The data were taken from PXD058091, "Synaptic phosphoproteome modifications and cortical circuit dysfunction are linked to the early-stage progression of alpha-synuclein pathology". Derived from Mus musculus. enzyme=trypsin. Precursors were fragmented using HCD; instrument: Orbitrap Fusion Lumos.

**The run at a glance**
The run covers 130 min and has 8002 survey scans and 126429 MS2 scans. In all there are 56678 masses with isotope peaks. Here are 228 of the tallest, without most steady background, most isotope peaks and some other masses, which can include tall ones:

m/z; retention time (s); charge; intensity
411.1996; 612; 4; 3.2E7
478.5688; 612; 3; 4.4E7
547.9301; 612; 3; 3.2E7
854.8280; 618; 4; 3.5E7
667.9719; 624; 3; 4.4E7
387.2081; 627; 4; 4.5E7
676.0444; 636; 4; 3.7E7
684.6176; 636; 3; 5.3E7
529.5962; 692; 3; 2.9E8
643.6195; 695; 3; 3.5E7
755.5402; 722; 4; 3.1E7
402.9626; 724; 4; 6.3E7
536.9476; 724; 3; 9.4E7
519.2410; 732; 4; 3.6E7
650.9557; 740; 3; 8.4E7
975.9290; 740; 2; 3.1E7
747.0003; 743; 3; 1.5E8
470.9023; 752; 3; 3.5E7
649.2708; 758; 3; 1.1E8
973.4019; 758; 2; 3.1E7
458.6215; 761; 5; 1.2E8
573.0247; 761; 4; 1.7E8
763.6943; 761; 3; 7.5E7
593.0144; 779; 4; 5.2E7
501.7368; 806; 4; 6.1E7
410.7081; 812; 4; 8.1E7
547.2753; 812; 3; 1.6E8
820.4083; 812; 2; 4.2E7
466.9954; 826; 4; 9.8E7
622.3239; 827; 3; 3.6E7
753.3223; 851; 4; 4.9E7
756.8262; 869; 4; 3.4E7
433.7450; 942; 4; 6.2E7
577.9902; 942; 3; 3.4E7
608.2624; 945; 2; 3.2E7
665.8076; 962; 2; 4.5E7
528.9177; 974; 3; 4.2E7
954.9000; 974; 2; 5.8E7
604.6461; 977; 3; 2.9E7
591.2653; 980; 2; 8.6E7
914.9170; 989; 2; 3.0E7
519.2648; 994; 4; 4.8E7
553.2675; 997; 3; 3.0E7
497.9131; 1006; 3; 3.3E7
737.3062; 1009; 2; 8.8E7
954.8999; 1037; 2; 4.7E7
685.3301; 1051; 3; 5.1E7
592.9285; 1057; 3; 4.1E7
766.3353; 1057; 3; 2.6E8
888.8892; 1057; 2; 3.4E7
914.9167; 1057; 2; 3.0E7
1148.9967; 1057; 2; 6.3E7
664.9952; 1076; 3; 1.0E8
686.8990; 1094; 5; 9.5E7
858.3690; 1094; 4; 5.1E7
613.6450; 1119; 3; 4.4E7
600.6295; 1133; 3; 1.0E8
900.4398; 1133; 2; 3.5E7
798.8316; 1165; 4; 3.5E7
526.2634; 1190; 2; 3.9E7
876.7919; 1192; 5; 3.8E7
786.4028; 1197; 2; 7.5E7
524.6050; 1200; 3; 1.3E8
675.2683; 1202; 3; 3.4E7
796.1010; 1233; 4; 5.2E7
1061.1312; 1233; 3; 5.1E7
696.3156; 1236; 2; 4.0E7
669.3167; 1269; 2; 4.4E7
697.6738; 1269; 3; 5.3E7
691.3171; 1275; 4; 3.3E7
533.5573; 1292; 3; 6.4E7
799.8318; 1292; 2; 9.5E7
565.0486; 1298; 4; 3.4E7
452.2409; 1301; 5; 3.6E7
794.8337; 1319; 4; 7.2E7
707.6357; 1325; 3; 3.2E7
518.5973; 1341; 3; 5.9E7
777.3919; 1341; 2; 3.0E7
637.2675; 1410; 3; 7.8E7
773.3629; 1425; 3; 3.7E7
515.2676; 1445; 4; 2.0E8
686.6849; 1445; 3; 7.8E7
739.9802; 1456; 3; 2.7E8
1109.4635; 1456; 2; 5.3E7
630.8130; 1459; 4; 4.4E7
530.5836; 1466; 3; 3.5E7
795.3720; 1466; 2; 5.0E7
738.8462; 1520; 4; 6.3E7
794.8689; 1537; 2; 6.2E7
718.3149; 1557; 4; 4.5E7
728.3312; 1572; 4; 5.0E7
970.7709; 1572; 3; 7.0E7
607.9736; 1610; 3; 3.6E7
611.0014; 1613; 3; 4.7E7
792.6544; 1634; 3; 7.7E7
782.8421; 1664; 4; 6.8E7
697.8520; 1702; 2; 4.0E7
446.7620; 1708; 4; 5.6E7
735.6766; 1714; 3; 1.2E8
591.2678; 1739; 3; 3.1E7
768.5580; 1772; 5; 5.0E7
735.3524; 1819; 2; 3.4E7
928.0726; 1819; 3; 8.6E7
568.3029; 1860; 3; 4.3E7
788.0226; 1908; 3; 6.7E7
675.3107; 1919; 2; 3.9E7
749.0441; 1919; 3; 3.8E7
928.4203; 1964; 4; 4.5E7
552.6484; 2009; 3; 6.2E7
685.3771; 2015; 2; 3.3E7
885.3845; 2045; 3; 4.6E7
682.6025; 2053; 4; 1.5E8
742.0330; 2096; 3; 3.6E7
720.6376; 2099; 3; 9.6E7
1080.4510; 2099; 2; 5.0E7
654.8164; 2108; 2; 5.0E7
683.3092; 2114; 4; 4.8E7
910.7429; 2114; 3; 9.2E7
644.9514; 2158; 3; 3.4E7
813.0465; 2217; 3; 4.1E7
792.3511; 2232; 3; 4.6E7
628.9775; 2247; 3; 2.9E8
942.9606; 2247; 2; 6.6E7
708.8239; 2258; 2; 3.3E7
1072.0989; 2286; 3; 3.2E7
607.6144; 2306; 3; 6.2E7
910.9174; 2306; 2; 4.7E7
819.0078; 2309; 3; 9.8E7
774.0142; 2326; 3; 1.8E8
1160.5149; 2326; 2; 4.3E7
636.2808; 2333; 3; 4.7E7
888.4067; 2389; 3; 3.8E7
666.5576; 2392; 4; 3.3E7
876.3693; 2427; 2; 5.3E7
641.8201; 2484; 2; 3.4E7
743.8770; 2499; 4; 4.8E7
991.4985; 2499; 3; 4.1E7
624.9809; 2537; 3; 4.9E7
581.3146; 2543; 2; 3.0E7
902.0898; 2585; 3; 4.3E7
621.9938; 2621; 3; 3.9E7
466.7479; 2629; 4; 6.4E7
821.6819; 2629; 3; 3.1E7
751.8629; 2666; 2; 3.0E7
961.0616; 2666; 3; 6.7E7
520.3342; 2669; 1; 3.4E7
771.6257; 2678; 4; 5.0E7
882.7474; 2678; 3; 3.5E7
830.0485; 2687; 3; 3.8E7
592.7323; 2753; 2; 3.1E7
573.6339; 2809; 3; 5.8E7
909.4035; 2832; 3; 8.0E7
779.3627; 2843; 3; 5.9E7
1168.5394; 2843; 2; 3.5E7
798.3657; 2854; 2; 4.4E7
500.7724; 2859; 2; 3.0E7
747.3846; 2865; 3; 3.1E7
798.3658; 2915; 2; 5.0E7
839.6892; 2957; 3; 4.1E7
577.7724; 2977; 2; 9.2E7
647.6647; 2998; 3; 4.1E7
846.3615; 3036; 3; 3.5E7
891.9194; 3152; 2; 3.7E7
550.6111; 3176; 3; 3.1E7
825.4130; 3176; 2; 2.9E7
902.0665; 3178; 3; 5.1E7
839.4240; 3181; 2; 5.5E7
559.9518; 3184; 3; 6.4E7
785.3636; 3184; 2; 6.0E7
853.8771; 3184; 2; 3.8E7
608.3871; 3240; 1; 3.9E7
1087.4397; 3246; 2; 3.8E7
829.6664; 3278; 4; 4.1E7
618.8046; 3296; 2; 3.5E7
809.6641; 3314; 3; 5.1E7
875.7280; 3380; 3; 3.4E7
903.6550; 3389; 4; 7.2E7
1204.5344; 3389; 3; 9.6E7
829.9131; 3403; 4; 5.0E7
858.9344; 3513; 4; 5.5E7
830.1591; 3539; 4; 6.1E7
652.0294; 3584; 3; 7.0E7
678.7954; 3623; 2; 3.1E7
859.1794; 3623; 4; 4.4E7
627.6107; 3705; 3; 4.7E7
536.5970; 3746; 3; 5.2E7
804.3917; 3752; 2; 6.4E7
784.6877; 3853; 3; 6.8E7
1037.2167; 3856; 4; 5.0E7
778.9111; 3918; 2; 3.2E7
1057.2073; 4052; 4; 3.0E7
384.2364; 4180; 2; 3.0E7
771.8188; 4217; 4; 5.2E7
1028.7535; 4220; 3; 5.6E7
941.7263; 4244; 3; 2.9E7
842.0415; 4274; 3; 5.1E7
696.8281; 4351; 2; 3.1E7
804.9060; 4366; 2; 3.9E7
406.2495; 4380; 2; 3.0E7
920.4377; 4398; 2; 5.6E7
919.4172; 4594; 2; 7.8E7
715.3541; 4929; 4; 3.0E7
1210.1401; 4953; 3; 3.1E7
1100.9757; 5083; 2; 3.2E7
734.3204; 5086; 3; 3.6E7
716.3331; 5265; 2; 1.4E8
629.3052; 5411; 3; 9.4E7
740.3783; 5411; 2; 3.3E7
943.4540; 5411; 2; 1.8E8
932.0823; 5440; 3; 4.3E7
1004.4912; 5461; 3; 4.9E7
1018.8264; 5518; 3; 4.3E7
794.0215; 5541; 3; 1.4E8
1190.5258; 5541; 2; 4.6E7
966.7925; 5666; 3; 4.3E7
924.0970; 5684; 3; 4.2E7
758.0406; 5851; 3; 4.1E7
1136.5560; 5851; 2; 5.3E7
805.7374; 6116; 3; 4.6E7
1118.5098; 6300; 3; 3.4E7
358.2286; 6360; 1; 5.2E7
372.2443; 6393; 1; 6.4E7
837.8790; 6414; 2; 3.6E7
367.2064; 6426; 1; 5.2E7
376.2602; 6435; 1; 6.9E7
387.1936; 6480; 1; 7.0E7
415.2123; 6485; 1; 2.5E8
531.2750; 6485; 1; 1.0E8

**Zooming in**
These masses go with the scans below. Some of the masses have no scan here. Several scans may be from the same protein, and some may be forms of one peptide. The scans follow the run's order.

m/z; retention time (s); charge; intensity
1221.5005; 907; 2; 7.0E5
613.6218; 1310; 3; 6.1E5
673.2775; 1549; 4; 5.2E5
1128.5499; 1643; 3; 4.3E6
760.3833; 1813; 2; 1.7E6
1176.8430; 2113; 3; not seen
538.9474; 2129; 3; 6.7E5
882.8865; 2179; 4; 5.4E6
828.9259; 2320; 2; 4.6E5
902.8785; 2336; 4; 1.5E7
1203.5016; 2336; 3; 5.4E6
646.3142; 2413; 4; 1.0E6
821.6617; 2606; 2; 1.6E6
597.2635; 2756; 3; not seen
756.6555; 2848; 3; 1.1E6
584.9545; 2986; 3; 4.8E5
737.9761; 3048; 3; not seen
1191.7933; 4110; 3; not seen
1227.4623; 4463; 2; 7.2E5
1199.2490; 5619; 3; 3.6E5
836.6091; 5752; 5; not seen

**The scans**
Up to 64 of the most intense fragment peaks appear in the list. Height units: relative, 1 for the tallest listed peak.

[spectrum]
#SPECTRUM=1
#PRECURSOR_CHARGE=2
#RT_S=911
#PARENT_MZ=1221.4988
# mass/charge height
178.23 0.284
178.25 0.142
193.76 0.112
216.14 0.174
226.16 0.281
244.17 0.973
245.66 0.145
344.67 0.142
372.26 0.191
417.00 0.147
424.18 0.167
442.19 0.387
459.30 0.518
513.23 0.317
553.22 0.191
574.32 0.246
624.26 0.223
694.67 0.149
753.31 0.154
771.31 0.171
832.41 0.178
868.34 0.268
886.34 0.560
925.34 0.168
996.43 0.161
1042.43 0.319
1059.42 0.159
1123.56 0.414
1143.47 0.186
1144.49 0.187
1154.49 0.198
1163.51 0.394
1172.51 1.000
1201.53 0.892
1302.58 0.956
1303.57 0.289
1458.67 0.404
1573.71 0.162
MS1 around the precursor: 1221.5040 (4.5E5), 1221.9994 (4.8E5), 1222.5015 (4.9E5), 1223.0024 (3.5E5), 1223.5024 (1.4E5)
Explained peaks: 216.14: internal KS; 226.16: y_2-18; 244.17: y_2; 372.26: y_3; 424.18: b_4-18; 442.19: b_4; 459.30: y_4; 513.23: b_5; 574.32: y_5; 624.26: b_6-18; 753.31: b_7-18; 771.31: b_7; 832.41: y_7; 868.34: b_8-18; 886.34: b_8; 925.34: b_9-18; 1042.43: b_10; 1143.47: b_11; 1172.51: p-98^2; 1201.53: y_11-98; 1302.58: y_12-98; 1458.67: y_14-98; 1573.71: y_15-98
Top candidate: (-17.03)-QKSDAEEDGVTGS(+79.97)QDEEDSKPK
Posterior probability: 98%

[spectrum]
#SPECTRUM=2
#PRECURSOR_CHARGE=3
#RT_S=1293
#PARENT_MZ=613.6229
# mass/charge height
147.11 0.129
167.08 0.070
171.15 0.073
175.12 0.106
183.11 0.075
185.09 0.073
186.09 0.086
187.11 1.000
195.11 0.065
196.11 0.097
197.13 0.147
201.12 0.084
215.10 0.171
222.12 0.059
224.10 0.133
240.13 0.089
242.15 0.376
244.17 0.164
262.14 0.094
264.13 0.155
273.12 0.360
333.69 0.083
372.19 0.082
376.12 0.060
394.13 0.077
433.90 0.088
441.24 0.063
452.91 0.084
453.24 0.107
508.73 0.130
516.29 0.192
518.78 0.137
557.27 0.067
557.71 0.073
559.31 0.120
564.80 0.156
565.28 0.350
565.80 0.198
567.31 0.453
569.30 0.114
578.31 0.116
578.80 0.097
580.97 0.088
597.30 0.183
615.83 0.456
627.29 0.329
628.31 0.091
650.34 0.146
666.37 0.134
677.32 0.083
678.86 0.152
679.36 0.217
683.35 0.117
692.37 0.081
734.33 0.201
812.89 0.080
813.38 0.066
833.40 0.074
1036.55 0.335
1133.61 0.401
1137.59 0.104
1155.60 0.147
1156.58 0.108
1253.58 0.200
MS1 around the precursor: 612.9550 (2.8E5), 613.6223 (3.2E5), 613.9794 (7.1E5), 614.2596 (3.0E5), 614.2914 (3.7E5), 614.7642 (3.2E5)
Explained peaks: 147.11: y_1; 187.11: a_2; 215.10: b_2; 262.14: y_2; 273.12: internal SGQ; 372.19: internal VSGQ; 441.24: internal PSAGK; 557.27: b_12^2; 559.31: y_5; 578.31: y_12-98^2; 580.97: p-98^3; 627.29: y_12^2; 812.89: y_16^2; 1155.60: y_12-98; 1253.58: y_12
Top candidate: DVSGQVPSAGKSS(+79.97)PTVDK
Posterior probability: 70%
Also possible: DVSGQVPSAGKS(+79.97)SPTVDK - 15%; none of these - 15%
The site of the modification is ambiguous.

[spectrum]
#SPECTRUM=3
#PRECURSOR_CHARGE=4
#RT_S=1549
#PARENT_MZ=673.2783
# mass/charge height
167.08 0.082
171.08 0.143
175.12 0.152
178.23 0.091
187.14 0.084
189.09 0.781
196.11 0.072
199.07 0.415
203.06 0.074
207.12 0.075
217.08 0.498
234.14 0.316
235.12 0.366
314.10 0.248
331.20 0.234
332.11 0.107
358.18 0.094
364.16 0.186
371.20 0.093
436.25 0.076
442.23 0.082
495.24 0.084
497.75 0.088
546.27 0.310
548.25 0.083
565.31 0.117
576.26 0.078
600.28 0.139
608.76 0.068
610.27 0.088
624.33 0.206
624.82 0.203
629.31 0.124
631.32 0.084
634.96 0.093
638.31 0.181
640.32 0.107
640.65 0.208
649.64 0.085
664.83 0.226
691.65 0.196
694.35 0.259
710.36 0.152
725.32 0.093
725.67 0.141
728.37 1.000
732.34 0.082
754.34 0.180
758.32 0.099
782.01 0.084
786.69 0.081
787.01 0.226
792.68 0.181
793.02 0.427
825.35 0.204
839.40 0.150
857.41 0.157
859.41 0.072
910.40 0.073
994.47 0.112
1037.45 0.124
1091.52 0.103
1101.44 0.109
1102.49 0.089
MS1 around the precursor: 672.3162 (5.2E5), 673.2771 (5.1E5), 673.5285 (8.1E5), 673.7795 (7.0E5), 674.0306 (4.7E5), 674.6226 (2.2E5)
Explained peaks: 189.09: a_2; 199.07: b_2-18; 207.12: internal PH-28; 217.08: b_2; 234.14: y_2; 235.12: internal PH; 314.10: b_3-18; 332.11: b_3; 364.16: internal PHE; 371.20: y_3; 497.75: y_8^2; 546.27: y_9^2; 629.31: y_11-18^2; 631.32: y_5; 638.31: y_11^2; 649.64: y_17^3; 710.36: y_6-18; 728.37: y_6; 732.34: y_13^2; 787.01: y_21^3; 825.35: y_22^3; 839.40: y_7-18; 857.41: y_7; 994.47: y_8; 1091.52: y_9
Top candidate: DTDSTGS(+79.97)PDRDGMPSPHEPPYHSK
Posterior probability: 80%
Also possible: DTDS(+79.97)TGSPDRDGMPSPHEPPYHSK - 10%; DTDST(+79.97)GSPDRDGMPSPHEPPYHSK - 5%
The site of the modification is ambiguous.

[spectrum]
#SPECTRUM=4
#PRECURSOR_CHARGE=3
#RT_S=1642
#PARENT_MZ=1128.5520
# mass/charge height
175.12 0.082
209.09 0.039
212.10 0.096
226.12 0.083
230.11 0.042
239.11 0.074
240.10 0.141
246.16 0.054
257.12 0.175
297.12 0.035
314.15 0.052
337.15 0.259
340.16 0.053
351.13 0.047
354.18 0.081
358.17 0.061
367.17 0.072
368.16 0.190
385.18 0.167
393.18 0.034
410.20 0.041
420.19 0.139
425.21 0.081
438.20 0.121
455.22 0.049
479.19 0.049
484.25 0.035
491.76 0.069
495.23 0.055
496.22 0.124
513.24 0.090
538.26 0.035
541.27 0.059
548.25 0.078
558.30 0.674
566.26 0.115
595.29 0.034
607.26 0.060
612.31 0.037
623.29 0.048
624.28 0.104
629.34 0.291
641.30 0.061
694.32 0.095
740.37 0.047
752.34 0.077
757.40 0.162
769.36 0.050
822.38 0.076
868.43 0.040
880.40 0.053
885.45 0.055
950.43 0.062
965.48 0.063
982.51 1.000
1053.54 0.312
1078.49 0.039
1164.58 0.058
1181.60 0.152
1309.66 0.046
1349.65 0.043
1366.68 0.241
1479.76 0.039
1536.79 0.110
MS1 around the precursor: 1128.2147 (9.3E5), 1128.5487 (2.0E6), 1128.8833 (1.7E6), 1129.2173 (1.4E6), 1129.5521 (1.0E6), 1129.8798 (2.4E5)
Explained peaks: 175.12: y_1; 239.11: b_2-18; 240.10: b_2-17; 257.12: b_2; 340.16: internal QNP; 367.17: b_3-18; 368.16: b_3-17; 385.18: b_3; 495.23: b_4-18; 496.22: b_4-17; 513.24: b_4; 623.29: b_5-18; 624.28: b_5-17; 641.30: b_5; 752.34: b_6-17; 769.36: b_6; 880.40: b_7-17
Top candidate: QQQQQQQQQQQQQQQHSAVLAVSPSQNPR
Posterior probability: 60%
Also possible: none of these - 40%

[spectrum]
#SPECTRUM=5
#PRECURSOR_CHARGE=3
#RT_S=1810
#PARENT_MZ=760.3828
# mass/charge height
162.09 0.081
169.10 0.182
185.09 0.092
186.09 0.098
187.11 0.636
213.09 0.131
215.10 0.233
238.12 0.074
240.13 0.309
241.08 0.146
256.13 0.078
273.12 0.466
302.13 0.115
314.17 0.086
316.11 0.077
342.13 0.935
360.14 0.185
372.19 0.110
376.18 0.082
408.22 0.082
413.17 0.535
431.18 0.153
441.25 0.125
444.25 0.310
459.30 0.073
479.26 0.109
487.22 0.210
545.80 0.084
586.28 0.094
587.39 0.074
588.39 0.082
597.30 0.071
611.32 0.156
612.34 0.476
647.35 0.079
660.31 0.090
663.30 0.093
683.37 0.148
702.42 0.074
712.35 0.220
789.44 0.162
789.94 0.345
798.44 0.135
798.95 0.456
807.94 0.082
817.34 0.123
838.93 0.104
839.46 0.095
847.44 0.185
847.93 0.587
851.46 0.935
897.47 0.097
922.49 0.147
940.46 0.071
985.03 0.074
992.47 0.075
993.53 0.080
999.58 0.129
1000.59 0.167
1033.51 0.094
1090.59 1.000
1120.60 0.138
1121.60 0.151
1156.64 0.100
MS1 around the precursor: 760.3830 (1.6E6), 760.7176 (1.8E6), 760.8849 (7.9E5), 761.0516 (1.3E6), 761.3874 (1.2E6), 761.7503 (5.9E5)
Explained peaks: 187.11: a_2; 215.10: b_2; 302.13: b_3; 459.30: y_4; 487.22: b_5; 586.28: b_6; 587.39: y_5; 702.42: y_6; 798.44: y_16-98^2; 847.44: y_16^2; 999.58: y_9
Top candidate: DVSGQVPSAGKSS(+79.97)PTVDKAQLK
Posterior probability: 60%
Also possible: DVSGQVPSAGKS(+79.97)SPTVDKAQLK - 20%; DVSGQVPS(+79.97)AGKSSPTVDKAQLK - 10%
The site of the modification is ambiguous.

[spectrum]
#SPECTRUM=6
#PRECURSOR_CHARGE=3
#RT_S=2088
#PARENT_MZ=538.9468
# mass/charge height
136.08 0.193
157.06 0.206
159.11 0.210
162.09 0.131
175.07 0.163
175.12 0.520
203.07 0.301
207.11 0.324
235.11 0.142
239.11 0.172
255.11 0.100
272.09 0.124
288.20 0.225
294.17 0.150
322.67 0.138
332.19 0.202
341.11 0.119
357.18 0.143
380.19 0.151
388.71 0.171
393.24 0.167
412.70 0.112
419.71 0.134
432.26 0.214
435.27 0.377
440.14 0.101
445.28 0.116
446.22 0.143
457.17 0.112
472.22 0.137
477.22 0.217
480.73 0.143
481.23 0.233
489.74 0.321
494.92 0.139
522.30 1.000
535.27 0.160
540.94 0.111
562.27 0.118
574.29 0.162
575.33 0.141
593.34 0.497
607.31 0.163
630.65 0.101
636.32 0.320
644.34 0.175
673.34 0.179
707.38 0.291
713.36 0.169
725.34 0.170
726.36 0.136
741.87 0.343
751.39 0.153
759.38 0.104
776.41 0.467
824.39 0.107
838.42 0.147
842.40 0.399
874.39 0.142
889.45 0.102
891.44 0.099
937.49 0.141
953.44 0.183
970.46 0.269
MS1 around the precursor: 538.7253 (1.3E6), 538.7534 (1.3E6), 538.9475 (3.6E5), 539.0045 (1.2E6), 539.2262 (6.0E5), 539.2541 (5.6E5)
Explained peaks: 294.17: b_2; 332.19: y_3; 393.24: b_3; 445.28: y_4; 726.36: b_6
Top candidate: RHVFGESDELIGQK
Posterior probability: 90%

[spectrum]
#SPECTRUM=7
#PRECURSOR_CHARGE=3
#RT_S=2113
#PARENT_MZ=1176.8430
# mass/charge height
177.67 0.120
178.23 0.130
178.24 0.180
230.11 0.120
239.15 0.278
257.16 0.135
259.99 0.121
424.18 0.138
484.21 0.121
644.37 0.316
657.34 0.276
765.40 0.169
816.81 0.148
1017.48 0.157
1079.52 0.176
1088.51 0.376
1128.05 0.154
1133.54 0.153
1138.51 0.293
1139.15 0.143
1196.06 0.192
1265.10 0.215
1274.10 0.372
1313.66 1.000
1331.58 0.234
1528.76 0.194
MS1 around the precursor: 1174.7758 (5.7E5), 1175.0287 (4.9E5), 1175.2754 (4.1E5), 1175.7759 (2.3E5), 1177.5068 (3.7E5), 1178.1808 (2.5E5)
Explained peaks: 239.15: b_2-18; 257.16: b_2; 644.37: y_5; 657.34: y_11^2; 1017.48: y_8; 1088.51: y_9; 1313.66: y_11
Top candidate: QKS(+79.97)DAEEDGVTGSQDEEDSKPKAEEDEILNR
Posterior probability: 20%
Also possible: QKSDAEEDGVTGS(+79.97)QDEEDSKPKAEEDEILNR - 15%; QKSDAEEDGVTGSQDEEDS(+79.97)KPKAEEDEILNR - 15%; QKSDAEEDGVT(+79.97)GSQDEEDSKPKAEEDEILNR - 10%; none of these - 40%
The site of the modification is ambiguous.

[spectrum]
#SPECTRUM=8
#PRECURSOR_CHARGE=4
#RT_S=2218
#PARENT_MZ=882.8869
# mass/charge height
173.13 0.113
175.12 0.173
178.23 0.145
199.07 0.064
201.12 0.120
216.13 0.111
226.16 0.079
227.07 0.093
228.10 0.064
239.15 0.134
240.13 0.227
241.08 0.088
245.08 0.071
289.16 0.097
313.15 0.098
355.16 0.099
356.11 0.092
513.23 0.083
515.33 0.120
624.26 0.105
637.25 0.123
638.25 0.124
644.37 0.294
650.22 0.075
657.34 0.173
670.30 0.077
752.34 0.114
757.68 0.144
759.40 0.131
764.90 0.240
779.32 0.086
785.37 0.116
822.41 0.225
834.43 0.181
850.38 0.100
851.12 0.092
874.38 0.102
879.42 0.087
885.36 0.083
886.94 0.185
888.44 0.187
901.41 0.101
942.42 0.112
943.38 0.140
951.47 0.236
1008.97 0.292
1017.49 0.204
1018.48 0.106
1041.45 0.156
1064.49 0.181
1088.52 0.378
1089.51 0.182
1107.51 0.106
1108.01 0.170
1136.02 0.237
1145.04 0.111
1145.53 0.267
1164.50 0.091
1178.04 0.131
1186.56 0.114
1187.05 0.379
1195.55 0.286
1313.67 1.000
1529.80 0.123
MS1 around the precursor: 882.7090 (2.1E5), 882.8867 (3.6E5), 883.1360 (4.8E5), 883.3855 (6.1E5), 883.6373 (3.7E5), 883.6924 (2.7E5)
Explained peaks: 173.13: internal VT-28; 175.12: y_1; 201.12: internal VT; 216.13: internal KS; 226.16: internal KP; 227.07: internal ED-18; 239.15: b_2-18; 240.13: b_2-17; 245.08: internal ED; 289.16: y_2; 513.23: b_5-17; 515.33: y_4; 644.37: y_5; 657.34: y_11^2; 670.30: internal PKAEED; 759.40: y_6; 764.90: y_13^2; 822.41: y_14^2; 885.36: b_8-18; 886.94: y_15^2; 888.44: y_7; 951.47: y_16^2; 1008.97: y_17^2; 1017.49: y_8; 1041.45: b_10-18; 1064.49: y_18-17^2; 1088.52: y_9; 1107.51: y_19-98^2; 1108.01: y_19-98^2 isotope; 1136.02: y_20-98^2; 1186.56: y_21-98^2; 1313.67: y_11
Top candidate: QKSDAEEDGVTGS(+79.97)QDEEDSKPKAEEDEILNR
Posterior probability: 65%
Also possible: QKS(+79.97)DAEEDGVTGSQDEEDSKPKAEEDEILNR - 30%
The site of the modification is ambiguous.

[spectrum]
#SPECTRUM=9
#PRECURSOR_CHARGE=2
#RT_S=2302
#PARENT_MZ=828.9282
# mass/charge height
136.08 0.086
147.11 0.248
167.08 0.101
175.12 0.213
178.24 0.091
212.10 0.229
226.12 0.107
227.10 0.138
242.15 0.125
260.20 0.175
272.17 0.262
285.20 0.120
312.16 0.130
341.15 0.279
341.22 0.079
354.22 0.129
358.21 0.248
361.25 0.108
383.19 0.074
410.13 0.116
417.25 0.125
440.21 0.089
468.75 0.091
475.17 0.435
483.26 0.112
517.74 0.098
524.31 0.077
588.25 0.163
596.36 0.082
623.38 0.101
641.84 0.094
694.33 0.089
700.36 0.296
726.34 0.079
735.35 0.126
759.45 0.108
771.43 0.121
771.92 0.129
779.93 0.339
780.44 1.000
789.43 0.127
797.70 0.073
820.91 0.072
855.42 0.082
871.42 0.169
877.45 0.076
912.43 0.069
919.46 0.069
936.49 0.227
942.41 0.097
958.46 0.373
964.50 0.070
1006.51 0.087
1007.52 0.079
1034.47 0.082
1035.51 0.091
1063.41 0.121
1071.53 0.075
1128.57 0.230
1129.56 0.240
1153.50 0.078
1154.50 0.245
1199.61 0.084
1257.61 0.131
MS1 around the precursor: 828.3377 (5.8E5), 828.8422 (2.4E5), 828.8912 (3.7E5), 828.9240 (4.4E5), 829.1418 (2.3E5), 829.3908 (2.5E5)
Explained peaks: 136.08: imm(Y); 147.11: y_1; 260.20: y_2; 285.20: b_2; 341.15: internal PQD; 354.22: b_3-98; 361.25: y_3; 410.13: internal S(+79.97)EL; 440.21: internal PQDV; 468.75: b_8-98^2; 483.26: b_4-98; 517.74: b_8^2; 524.31: y_4; 596.36: b_5-98; 623.38: y_5; 694.33: b_5; 779.93: p-98^2; 919.46: b_7; 936.49: b_8-98; 1034.47: b_8
Top candidate: RKS(+79.97)ELPQDVYTIK
Posterior probability: 90%

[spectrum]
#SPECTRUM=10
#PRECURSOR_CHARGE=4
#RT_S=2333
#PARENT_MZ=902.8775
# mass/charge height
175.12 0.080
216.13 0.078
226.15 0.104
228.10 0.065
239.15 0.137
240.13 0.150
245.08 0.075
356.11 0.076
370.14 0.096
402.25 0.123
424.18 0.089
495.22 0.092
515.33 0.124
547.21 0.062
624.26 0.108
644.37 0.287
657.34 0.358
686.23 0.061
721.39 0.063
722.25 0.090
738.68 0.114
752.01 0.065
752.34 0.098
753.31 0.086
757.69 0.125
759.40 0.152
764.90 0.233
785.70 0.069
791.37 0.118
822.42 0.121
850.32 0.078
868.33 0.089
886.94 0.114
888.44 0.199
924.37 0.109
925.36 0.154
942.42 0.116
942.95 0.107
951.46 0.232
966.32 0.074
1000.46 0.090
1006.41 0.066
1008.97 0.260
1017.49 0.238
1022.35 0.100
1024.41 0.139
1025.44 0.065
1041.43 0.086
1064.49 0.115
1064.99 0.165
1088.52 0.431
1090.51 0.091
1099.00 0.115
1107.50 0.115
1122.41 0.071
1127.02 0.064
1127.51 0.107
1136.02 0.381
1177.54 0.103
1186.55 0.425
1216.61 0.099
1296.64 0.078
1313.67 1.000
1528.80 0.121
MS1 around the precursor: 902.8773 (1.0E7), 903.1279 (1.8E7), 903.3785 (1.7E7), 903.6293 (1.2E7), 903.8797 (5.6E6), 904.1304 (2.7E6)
Explained peaks: 175.12: y_1; 216.13: internal SK; 226.15: internal KP; 239.15: b_2-18; 240.13: b_2-17; 245.08: internal ED; 370.14: b_6^2; 402.25: y_3; 515.33: y_4; 644.37: y_5; 657.34: y_11^2; 721.39: y_12^2; 722.25: b_6-17; 759.40: y_6; 764.90: y_13^2; 822.42: y_14^2; 886.94: y_15^2; 888.44: y_7; 951.46: y_16^2; 1000.46: y_8-17; 1008.97: y_17^2; 1017.49: y_8; 1022.35: b_9-18; 1064.49: y_18-17^2; 1064.99: y_18-17^2 isotope; 1088.52: y_9; 1107.50: y_19-98^2; 1136.02: y_20-98^2; 1186.55: y_21-98^2; 1216.61: y_10; 1296.64: y_11-17; 1313.67: y_11; 1528.80: y_13
Top candidate: QKS(+79.97)DAEEDGVTGS(+79.97)QDEEDSKPKAEEDEILNR
Posterior probability: 95%

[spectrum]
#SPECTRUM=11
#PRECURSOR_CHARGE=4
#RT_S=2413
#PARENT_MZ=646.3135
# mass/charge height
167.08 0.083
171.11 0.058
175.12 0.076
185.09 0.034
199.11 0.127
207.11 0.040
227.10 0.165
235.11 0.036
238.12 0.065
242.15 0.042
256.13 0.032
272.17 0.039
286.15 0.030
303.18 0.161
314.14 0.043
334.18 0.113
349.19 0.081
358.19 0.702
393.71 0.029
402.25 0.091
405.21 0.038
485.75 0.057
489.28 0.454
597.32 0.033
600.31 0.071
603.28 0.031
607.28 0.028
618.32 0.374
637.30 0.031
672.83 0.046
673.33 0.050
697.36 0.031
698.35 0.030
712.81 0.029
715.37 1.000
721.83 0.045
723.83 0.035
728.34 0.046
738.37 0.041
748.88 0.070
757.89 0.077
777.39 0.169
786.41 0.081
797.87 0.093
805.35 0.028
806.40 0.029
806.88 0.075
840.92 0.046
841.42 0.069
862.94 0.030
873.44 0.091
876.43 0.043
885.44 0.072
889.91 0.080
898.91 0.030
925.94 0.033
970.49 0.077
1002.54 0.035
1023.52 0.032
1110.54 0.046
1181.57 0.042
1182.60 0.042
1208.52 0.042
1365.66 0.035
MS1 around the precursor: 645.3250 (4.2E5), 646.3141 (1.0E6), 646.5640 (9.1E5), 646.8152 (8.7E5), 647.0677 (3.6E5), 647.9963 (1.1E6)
Explained peaks: 167.08: internal PS-18; 171.11: b_2; 175.12: y_1; 185.09: internal PS; 199.11: internal PE-28; 207.11: internal YA-28; 227.10: internal PE; 235.11: internal YA; 238.12: internal PSA-18; 256.13: internal PSA; 286.15: y_3-17; 303.18: y_3; 314.14: internal PES; 334.18: b_3; 349.19: y_7-18^2; 358.19: y_7^2; 393.71: y_8^2; 402.25: y_4; 405.21: b_4; 485.75: y_10^2; 489.28: y_5; 600.31: y_6-18; 603.28: b_6-18; 618.32: y_6; 697.36: y_7-18; 698.35: y_7-17; 715.37: y_7; 757.89: b_15-98^2; 777.39: b_7; 786.41: y_8; 797.87: b_15-18^2; 806.40: b_16-98^2; 806.88: b_15^2; 873.44: y_9; 885.44: b_18-98^2; 889.91: b_17-18^2; 898.91: b_17^2; 970.49: y_10; 1002.54: b_9; 1110.54: y_12-98; 1208.52: y_12
Top candidate: GIYASERPKSLGDAS(+79.97)PSAPESVGAR
Posterior probability: 75%
Also possible: GIYASERPKS(+79.97)LGDASPSAPESVGAR - 20%
The site of the modification is ambiguous.

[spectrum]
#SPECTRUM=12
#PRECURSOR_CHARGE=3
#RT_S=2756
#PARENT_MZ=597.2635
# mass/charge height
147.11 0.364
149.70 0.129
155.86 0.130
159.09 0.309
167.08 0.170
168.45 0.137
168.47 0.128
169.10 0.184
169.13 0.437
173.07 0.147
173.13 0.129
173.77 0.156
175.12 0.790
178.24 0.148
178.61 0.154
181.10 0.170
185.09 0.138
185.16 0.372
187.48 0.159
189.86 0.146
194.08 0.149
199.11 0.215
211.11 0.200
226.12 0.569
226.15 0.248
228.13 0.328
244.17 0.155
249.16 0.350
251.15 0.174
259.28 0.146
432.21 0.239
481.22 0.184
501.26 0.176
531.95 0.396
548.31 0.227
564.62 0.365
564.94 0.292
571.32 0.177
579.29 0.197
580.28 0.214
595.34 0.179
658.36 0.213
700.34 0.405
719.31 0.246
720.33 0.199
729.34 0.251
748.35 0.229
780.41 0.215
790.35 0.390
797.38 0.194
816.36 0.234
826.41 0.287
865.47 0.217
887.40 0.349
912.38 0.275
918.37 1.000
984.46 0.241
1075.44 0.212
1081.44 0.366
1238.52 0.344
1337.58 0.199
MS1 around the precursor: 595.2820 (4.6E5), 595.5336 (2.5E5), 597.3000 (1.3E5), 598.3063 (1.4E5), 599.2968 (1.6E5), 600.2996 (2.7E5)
Explained peaks: 159.09: imm(W); 175.12: y_1; 211.11: b_2-17; 228.13: b_2; 432.21: y_3; 719.31: y_6; 790.35: y_7; 887.40: y_8; 984.46: y_9
Top candidate: VQPQWS(+79.97)PPAGTEPC(+57.02)R
Posterior probability: 99%

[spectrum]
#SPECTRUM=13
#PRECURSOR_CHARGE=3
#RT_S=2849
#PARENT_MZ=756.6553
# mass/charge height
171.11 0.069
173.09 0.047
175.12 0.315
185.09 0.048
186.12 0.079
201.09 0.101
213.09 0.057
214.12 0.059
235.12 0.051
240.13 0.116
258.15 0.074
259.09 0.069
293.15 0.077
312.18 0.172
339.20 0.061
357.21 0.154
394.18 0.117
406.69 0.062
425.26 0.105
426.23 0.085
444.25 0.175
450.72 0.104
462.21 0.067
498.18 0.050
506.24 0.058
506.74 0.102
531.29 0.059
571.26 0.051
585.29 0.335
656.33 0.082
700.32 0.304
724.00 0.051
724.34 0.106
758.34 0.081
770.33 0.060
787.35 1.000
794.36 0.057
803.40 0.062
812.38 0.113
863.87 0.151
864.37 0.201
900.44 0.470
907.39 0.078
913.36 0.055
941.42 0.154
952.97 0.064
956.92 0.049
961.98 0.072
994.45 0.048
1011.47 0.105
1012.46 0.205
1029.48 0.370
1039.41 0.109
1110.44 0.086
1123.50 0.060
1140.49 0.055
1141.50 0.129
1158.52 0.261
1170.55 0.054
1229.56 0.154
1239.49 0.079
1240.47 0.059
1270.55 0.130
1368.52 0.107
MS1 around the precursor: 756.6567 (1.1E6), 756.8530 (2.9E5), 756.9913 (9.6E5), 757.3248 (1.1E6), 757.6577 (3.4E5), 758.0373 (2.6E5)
Explained peaks: 173.09: internal EA-28; 175.12: y_1; 185.09: internal SP; 201.09: internal EA; 213.09: internal PD; 240.13: b_2-18; 258.15: b_2; 259.09: internal EE; 293.15: y_4^2; 312.18: y_2; 339.20: b_3-18; 357.21: b_3; 394.18: y_6^2; 406.69: b_8-98^2; 425.26: y_3; 426.23: b_4-18; 444.25: b_4; 450.72: y_7^2; 506.24: y_8-18^2; 506.74: b_10-98^2; 571.26: b_11-98^2; 585.29: y_4; 656.33: b_6; 700.32: y_5; 724.00: p-98^3; 724.34: p-98^3 isotope; 770.33: y_6-17; 787.35: y_6; 812.38: b_8-98; 863.87: y_15-98^2; 864.37: y_15-98^2 isotope; 900.44: y_7; 907.39: y_16-98^2; 941.42: b_9-98; 956.92: y_17-98^2; 1011.47: y_8-18; 1012.46: b_10-98; 1029.48: y_8; 1039.41: b_9; 1110.44: b_10; 1141.50: b_11-98; 1158.52: y_9; 1229.56: y_10; 1239.49: b_11; 1270.55: b_12-98; 1368.52: b_12
Top candidate: KEVSPDS(+79.97)SEAEELSDC(+57.02)LHR
Posterior probability: 50%
Also possible: KEVSPDSS(+79.97)EAEELSDC(+57.02)LHR - 45%
The site of the modification is ambiguous.

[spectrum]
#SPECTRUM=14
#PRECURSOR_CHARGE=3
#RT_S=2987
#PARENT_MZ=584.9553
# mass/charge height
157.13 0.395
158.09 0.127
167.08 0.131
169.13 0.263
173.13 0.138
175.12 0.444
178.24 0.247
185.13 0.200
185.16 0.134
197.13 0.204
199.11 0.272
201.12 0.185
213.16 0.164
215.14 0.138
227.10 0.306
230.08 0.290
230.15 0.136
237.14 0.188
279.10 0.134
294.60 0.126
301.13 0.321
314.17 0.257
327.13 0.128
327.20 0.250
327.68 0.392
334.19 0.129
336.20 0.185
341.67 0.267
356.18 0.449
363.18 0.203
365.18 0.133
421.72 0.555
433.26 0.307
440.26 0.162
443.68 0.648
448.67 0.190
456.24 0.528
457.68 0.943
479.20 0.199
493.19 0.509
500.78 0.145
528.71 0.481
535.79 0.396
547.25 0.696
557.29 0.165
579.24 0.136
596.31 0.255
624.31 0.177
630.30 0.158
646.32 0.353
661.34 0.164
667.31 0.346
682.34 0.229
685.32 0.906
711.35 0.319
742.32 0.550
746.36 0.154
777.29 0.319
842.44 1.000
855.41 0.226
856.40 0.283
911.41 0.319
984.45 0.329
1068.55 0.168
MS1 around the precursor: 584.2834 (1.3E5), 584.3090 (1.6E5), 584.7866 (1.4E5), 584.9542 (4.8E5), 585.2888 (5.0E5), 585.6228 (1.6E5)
Explained peaks: 230.08: b_3; 327.13: b_4; 327.20: internal PTK; 336.20: internal VVH; 421.72: y_7^2; 433.26: internal PVVH; 456.24: internal PTKE; 547.25: y_4; 646.32: y_5; 667.31: b_7-18; 682.34: internal PTKEPE; 685.32: b_7; 711.35: internal PVVHYD; 842.44: y_7; 911.41: b_9; 1068.55: y_9
Top candidate: GGDPTKEPEPVVHYDI
Posterior probability: 90%

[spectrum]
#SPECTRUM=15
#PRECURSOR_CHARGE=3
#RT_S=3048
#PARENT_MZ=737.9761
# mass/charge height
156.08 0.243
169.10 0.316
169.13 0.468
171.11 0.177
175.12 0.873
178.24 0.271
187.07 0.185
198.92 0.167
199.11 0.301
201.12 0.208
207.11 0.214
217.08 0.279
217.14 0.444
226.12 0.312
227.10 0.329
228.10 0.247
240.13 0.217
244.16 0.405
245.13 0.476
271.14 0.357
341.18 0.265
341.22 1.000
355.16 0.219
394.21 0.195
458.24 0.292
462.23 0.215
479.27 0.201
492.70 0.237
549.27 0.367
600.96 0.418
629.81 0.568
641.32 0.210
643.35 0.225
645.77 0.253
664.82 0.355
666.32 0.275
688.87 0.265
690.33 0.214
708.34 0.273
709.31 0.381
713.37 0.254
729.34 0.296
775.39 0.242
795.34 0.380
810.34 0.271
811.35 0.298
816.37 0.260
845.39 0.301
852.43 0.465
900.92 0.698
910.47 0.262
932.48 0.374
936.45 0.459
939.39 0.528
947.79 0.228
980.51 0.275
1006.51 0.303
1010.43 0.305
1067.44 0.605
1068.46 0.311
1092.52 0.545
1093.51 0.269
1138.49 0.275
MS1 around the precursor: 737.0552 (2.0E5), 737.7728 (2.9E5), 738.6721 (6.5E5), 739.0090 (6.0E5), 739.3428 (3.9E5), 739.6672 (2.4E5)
Explained peaks: 175.12: y_1; 462.23: y_4; 549.27: y_5; 709.31: y_6; 810.34: y_7; 811.35: y_7 isotope; 939.39: y_8; 1010.43: y_9; 1067.44: y_10; 1138.49: y_11
Top candidate: S(+79.97)FSAPYPTAAAGAETC(+57.02)SSAER picked at isotope +1
Posterior probability: 30%
Also possible: SFS(+79.97)APYPTAAAGAETC(+57.02)SSAER picked at isotope +1 - 30%; SFSAPYPT(+79.97)AAAGAETC(+57.02)SSAER picked at isotope +1 - 15%; SFSAPY(+79.97)PTAAAGAETC(+57.02)SSAER picked at isotope +1 - 15%
The site of the modification is ambiguous.

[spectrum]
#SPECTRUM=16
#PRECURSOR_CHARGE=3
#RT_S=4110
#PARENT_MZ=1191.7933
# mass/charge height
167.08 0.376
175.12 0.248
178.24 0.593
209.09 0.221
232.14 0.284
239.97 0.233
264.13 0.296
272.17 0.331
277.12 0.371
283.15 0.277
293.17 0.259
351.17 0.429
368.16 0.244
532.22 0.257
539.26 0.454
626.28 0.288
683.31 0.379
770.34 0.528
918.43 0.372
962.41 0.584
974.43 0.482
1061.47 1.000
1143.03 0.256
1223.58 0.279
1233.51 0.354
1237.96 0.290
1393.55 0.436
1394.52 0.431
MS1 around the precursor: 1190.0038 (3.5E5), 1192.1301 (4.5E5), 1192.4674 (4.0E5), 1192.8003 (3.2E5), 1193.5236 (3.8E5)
Explained peaks: 175.12: y_1; 232.14: y_2; 539.26: y_5; 626.28: y_6; 683.31: y_7; 770.34: y_8; 974.43: y_10; 1061.47: y_11; 1233.51: y_13; 1393.55: y_14
Top candidate: SSGFYEDPSSTGGPDS(+79.97)PPSTFC(+57.02)GDSGFSGSGSYGR
Posterior probability: 35%
Also possible: SSGFYEDPS(+79.97)STGGPDSPPSTFC(+57.02)GDSGFSGSGSYGR - 10%; SS(+79.97)GFYEDPSSTGGPDSPPSTFC(+57.02)GDSGFSGSGSYGR - 10%; S(+79.97)SGFYEDPSSTGGPDSPPSTFC(+57.02)GDSGFSGSGSYGR - 10%; none of these - 35%
The site of the modification is ambiguous.

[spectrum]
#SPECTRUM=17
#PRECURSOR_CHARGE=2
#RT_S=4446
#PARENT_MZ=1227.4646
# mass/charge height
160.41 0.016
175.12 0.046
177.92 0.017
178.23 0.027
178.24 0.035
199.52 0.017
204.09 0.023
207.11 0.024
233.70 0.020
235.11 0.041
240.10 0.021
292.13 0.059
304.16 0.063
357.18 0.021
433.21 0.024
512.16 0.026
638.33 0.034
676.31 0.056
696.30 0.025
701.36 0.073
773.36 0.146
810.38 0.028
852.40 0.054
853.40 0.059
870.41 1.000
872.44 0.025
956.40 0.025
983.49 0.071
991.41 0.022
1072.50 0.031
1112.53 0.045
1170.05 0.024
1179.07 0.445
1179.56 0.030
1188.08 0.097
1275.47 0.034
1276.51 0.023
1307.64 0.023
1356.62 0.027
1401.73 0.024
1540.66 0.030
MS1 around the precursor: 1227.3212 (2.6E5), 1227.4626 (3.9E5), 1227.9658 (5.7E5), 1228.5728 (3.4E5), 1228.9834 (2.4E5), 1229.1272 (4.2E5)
Explained peaks: 175.12: y_1; 207.11: a_2; 235.11: b_2; 292.13: b_3; 304.16: y_2; 433.21: y_3; 676.31: y_5; 696.30: internal PPGWEE; 773.36: y_6; 852.40: y_7-18; 853.40: y_7-17; 870.41: y_7; 983.49: y_8; 1112.53: y_9; 1356.62: y_11; 1540.66: y_13-98
Top candidate: YAGLDDT(+79.97)DS(+79.97)EDELPPGWEER
Posterior probability: 99%

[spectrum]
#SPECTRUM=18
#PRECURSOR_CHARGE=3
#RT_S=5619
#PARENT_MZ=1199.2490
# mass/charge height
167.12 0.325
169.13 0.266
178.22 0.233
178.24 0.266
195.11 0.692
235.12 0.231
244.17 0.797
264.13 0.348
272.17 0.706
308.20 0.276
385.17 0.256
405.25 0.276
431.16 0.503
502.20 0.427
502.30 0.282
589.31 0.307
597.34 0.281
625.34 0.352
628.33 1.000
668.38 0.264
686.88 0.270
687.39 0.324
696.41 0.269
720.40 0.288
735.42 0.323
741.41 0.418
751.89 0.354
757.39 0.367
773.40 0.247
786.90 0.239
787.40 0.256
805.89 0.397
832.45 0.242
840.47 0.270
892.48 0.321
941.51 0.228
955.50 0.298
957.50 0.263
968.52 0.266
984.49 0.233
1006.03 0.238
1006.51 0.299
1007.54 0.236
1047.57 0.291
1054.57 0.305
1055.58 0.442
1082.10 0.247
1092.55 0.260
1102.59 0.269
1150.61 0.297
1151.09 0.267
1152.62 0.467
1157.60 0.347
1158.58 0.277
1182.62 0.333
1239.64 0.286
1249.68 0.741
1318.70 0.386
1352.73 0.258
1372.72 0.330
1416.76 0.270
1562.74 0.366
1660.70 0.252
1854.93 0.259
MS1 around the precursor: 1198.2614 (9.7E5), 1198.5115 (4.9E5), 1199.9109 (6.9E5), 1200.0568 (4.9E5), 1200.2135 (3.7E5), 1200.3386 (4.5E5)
Explained peaks: 272.17: y_2; 431.16: b_4; 502.20: b_5; 597.34: y_5; 668.38: y_6; 840.47: y_8; 968.52: y_10
Top candidate: (+42.01)-MEGAAVS(+79.97)AAGDGPAVETGLPGSPLEAVAGATAAPVEPR
Posterior probability: 40%
Also possible: (+42.01)-MEGAAVSAAGDGPAVETGLPGS(+79.97)PLEAVAGATAAPVEPR - 20%; none of these - 40%
The site of the modification is ambiguous.

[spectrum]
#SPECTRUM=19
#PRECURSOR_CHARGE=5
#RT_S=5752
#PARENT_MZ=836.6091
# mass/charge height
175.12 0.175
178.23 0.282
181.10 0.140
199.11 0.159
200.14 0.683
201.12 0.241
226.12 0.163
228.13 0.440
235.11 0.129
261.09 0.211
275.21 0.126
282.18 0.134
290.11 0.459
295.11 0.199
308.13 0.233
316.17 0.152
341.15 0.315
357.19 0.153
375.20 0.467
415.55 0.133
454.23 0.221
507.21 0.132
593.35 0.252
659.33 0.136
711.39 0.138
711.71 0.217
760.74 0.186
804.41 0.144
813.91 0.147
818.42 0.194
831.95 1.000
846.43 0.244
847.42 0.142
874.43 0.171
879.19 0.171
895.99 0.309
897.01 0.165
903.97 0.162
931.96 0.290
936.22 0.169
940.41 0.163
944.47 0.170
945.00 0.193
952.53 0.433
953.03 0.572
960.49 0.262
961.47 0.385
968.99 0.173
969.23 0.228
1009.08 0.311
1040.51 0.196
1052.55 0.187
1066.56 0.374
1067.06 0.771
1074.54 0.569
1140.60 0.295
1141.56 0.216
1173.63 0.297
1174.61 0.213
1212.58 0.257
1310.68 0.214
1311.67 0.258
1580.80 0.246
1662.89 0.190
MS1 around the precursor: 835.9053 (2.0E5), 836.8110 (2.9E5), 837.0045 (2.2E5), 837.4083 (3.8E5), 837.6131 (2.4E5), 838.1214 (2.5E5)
Explained peaks: 290.11: b_3-18; 308.13: b_3; 831.95: y_15^2; 846.43: y_7; 895.99: y_16^2; 952.53: y_17^2; 953.03: y_17^2 isotope; 961.47: y_8; 1009.08: y_18^2; 1074.54: y_9; 1173.63: y_10; 1310.68: y_11; 1311.67: y_11 isotope; 1662.89: y_15
Top candidate: GSYMEVEDNRS(+79.97)QVETEDLILKPGVVHVIDIDRGEEK
Posterior probability: 50%
Also possible: GSYMEVEDNRSQVET(+79.97)EDLILKPGVVHVIDIDRGEEK - 25%; GS(+79.97)YMEVEDNRSQVETEDLILKPGVVHVIDIDRGEEK - 10%
The site of the modification is ambiguous.

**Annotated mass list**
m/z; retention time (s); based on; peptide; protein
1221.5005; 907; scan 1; (-17.03)-QKSDAEEDGVTGS(+79.97)QDEEDSKPK; Canx
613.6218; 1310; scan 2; DVSGQVPSAGKSS(+79.97)PTVDK (site uncertain); Clcc1
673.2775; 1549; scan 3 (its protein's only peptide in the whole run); DTDSTGS(+79.97)PDRDGMPSPHEPPYHSK (site uncertain); Sgip1 (rests on one peptide)
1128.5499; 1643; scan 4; QQQQQQQQQQQQQQQHSAVLAVSPSQNPR (uncertain); Kmt2d, if the peptide is right
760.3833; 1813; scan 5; DVSGQVPSAGKSS(+79.97)PTVDKAQLK (site uncertain); Clcc1
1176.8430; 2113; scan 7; QKS(+79.97)DAEEDGVTGSQDEEDSKPKAEEDEILNR (only a guess); Canx, if the peptide is right
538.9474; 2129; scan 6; RHVFGESDELIGQK; Tpi1
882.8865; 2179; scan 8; QKSDAEEDGVTGS(+79.97)QDEEDSKPKAEEDEILNR (site uncertain); Canx
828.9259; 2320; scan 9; RKS(+79.97)ELPQDVYTIK; Ppp2r5d
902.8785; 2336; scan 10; QKS(+79.97)DAEEDGVTGS(+79.97)QDEEDSKPKAEEDEILNR; Canx
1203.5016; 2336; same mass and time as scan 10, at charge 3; QKS(+79.97)DAEEDGVTGS(+79.97)QDEEDSKPKAEEDEILNR; Canx
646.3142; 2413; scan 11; GIYASERPKSLGDAS(+79.97)PSAPESVGAR (site uncertain); Dact3
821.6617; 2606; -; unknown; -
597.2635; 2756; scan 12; VQPQWS(+79.97)PPAGTEPC(+57.02)R; Cars1
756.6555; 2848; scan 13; KEVSPDS(+79.97)SEAEELSDC(+57.02)LHR (site uncertain); Clcc1
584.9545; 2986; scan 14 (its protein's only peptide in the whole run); GGDPTKEPEPVVHYDI; Ndufb8 (rests on one peptide)
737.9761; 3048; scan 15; S(+79.97)FSAPYPTAAAGAETC(+57.02)SSAER picked at isotope +1 (site uncertain); Dact3
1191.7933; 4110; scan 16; SSGFYEDPSSTGGPDS(+79.97)PPSTFC(+57.02)GDSGFSGSGSYGR (only a guess); Dact3, if the peptide is right
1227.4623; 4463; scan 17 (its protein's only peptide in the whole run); YAGLDDT(+79.97)DS(+79.97)EDELPPGWEER; Wwox (rests on one peptide)
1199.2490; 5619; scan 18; (+42.01)-MEGAAVS(+79.97)AAGDGPAVETGLPGSPLEAVAGATAAPVEPR (only a guess); Nuak1, if the peptide is right
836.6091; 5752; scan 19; GSYMEVEDNRS(+79.97)QVETEDLILKPGVVHVIDIDRGEEK (site uncertain); Aqp4

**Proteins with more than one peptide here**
- Scans 1, 8 and 10: 2 peptides of Calnexin (Canx, P35564). These scans cover residues 551-581 of its 591 residues. Scan 7 may belong here too.
- Scans 2, 5 and 13: 3 peptides of Chloride channel CLIC-like protein 1 (Clcc1, Q99LI2). These scans cover residues 52-70 and 486-507 of its 539 residues.
- Scans 11 and 15: 2 peptides of Dapper homolog 3 (Dact3, Q0PHV7). These scans cover residues 156-180 and 186-206 of its 610 residues. Scan 16 may belong here too.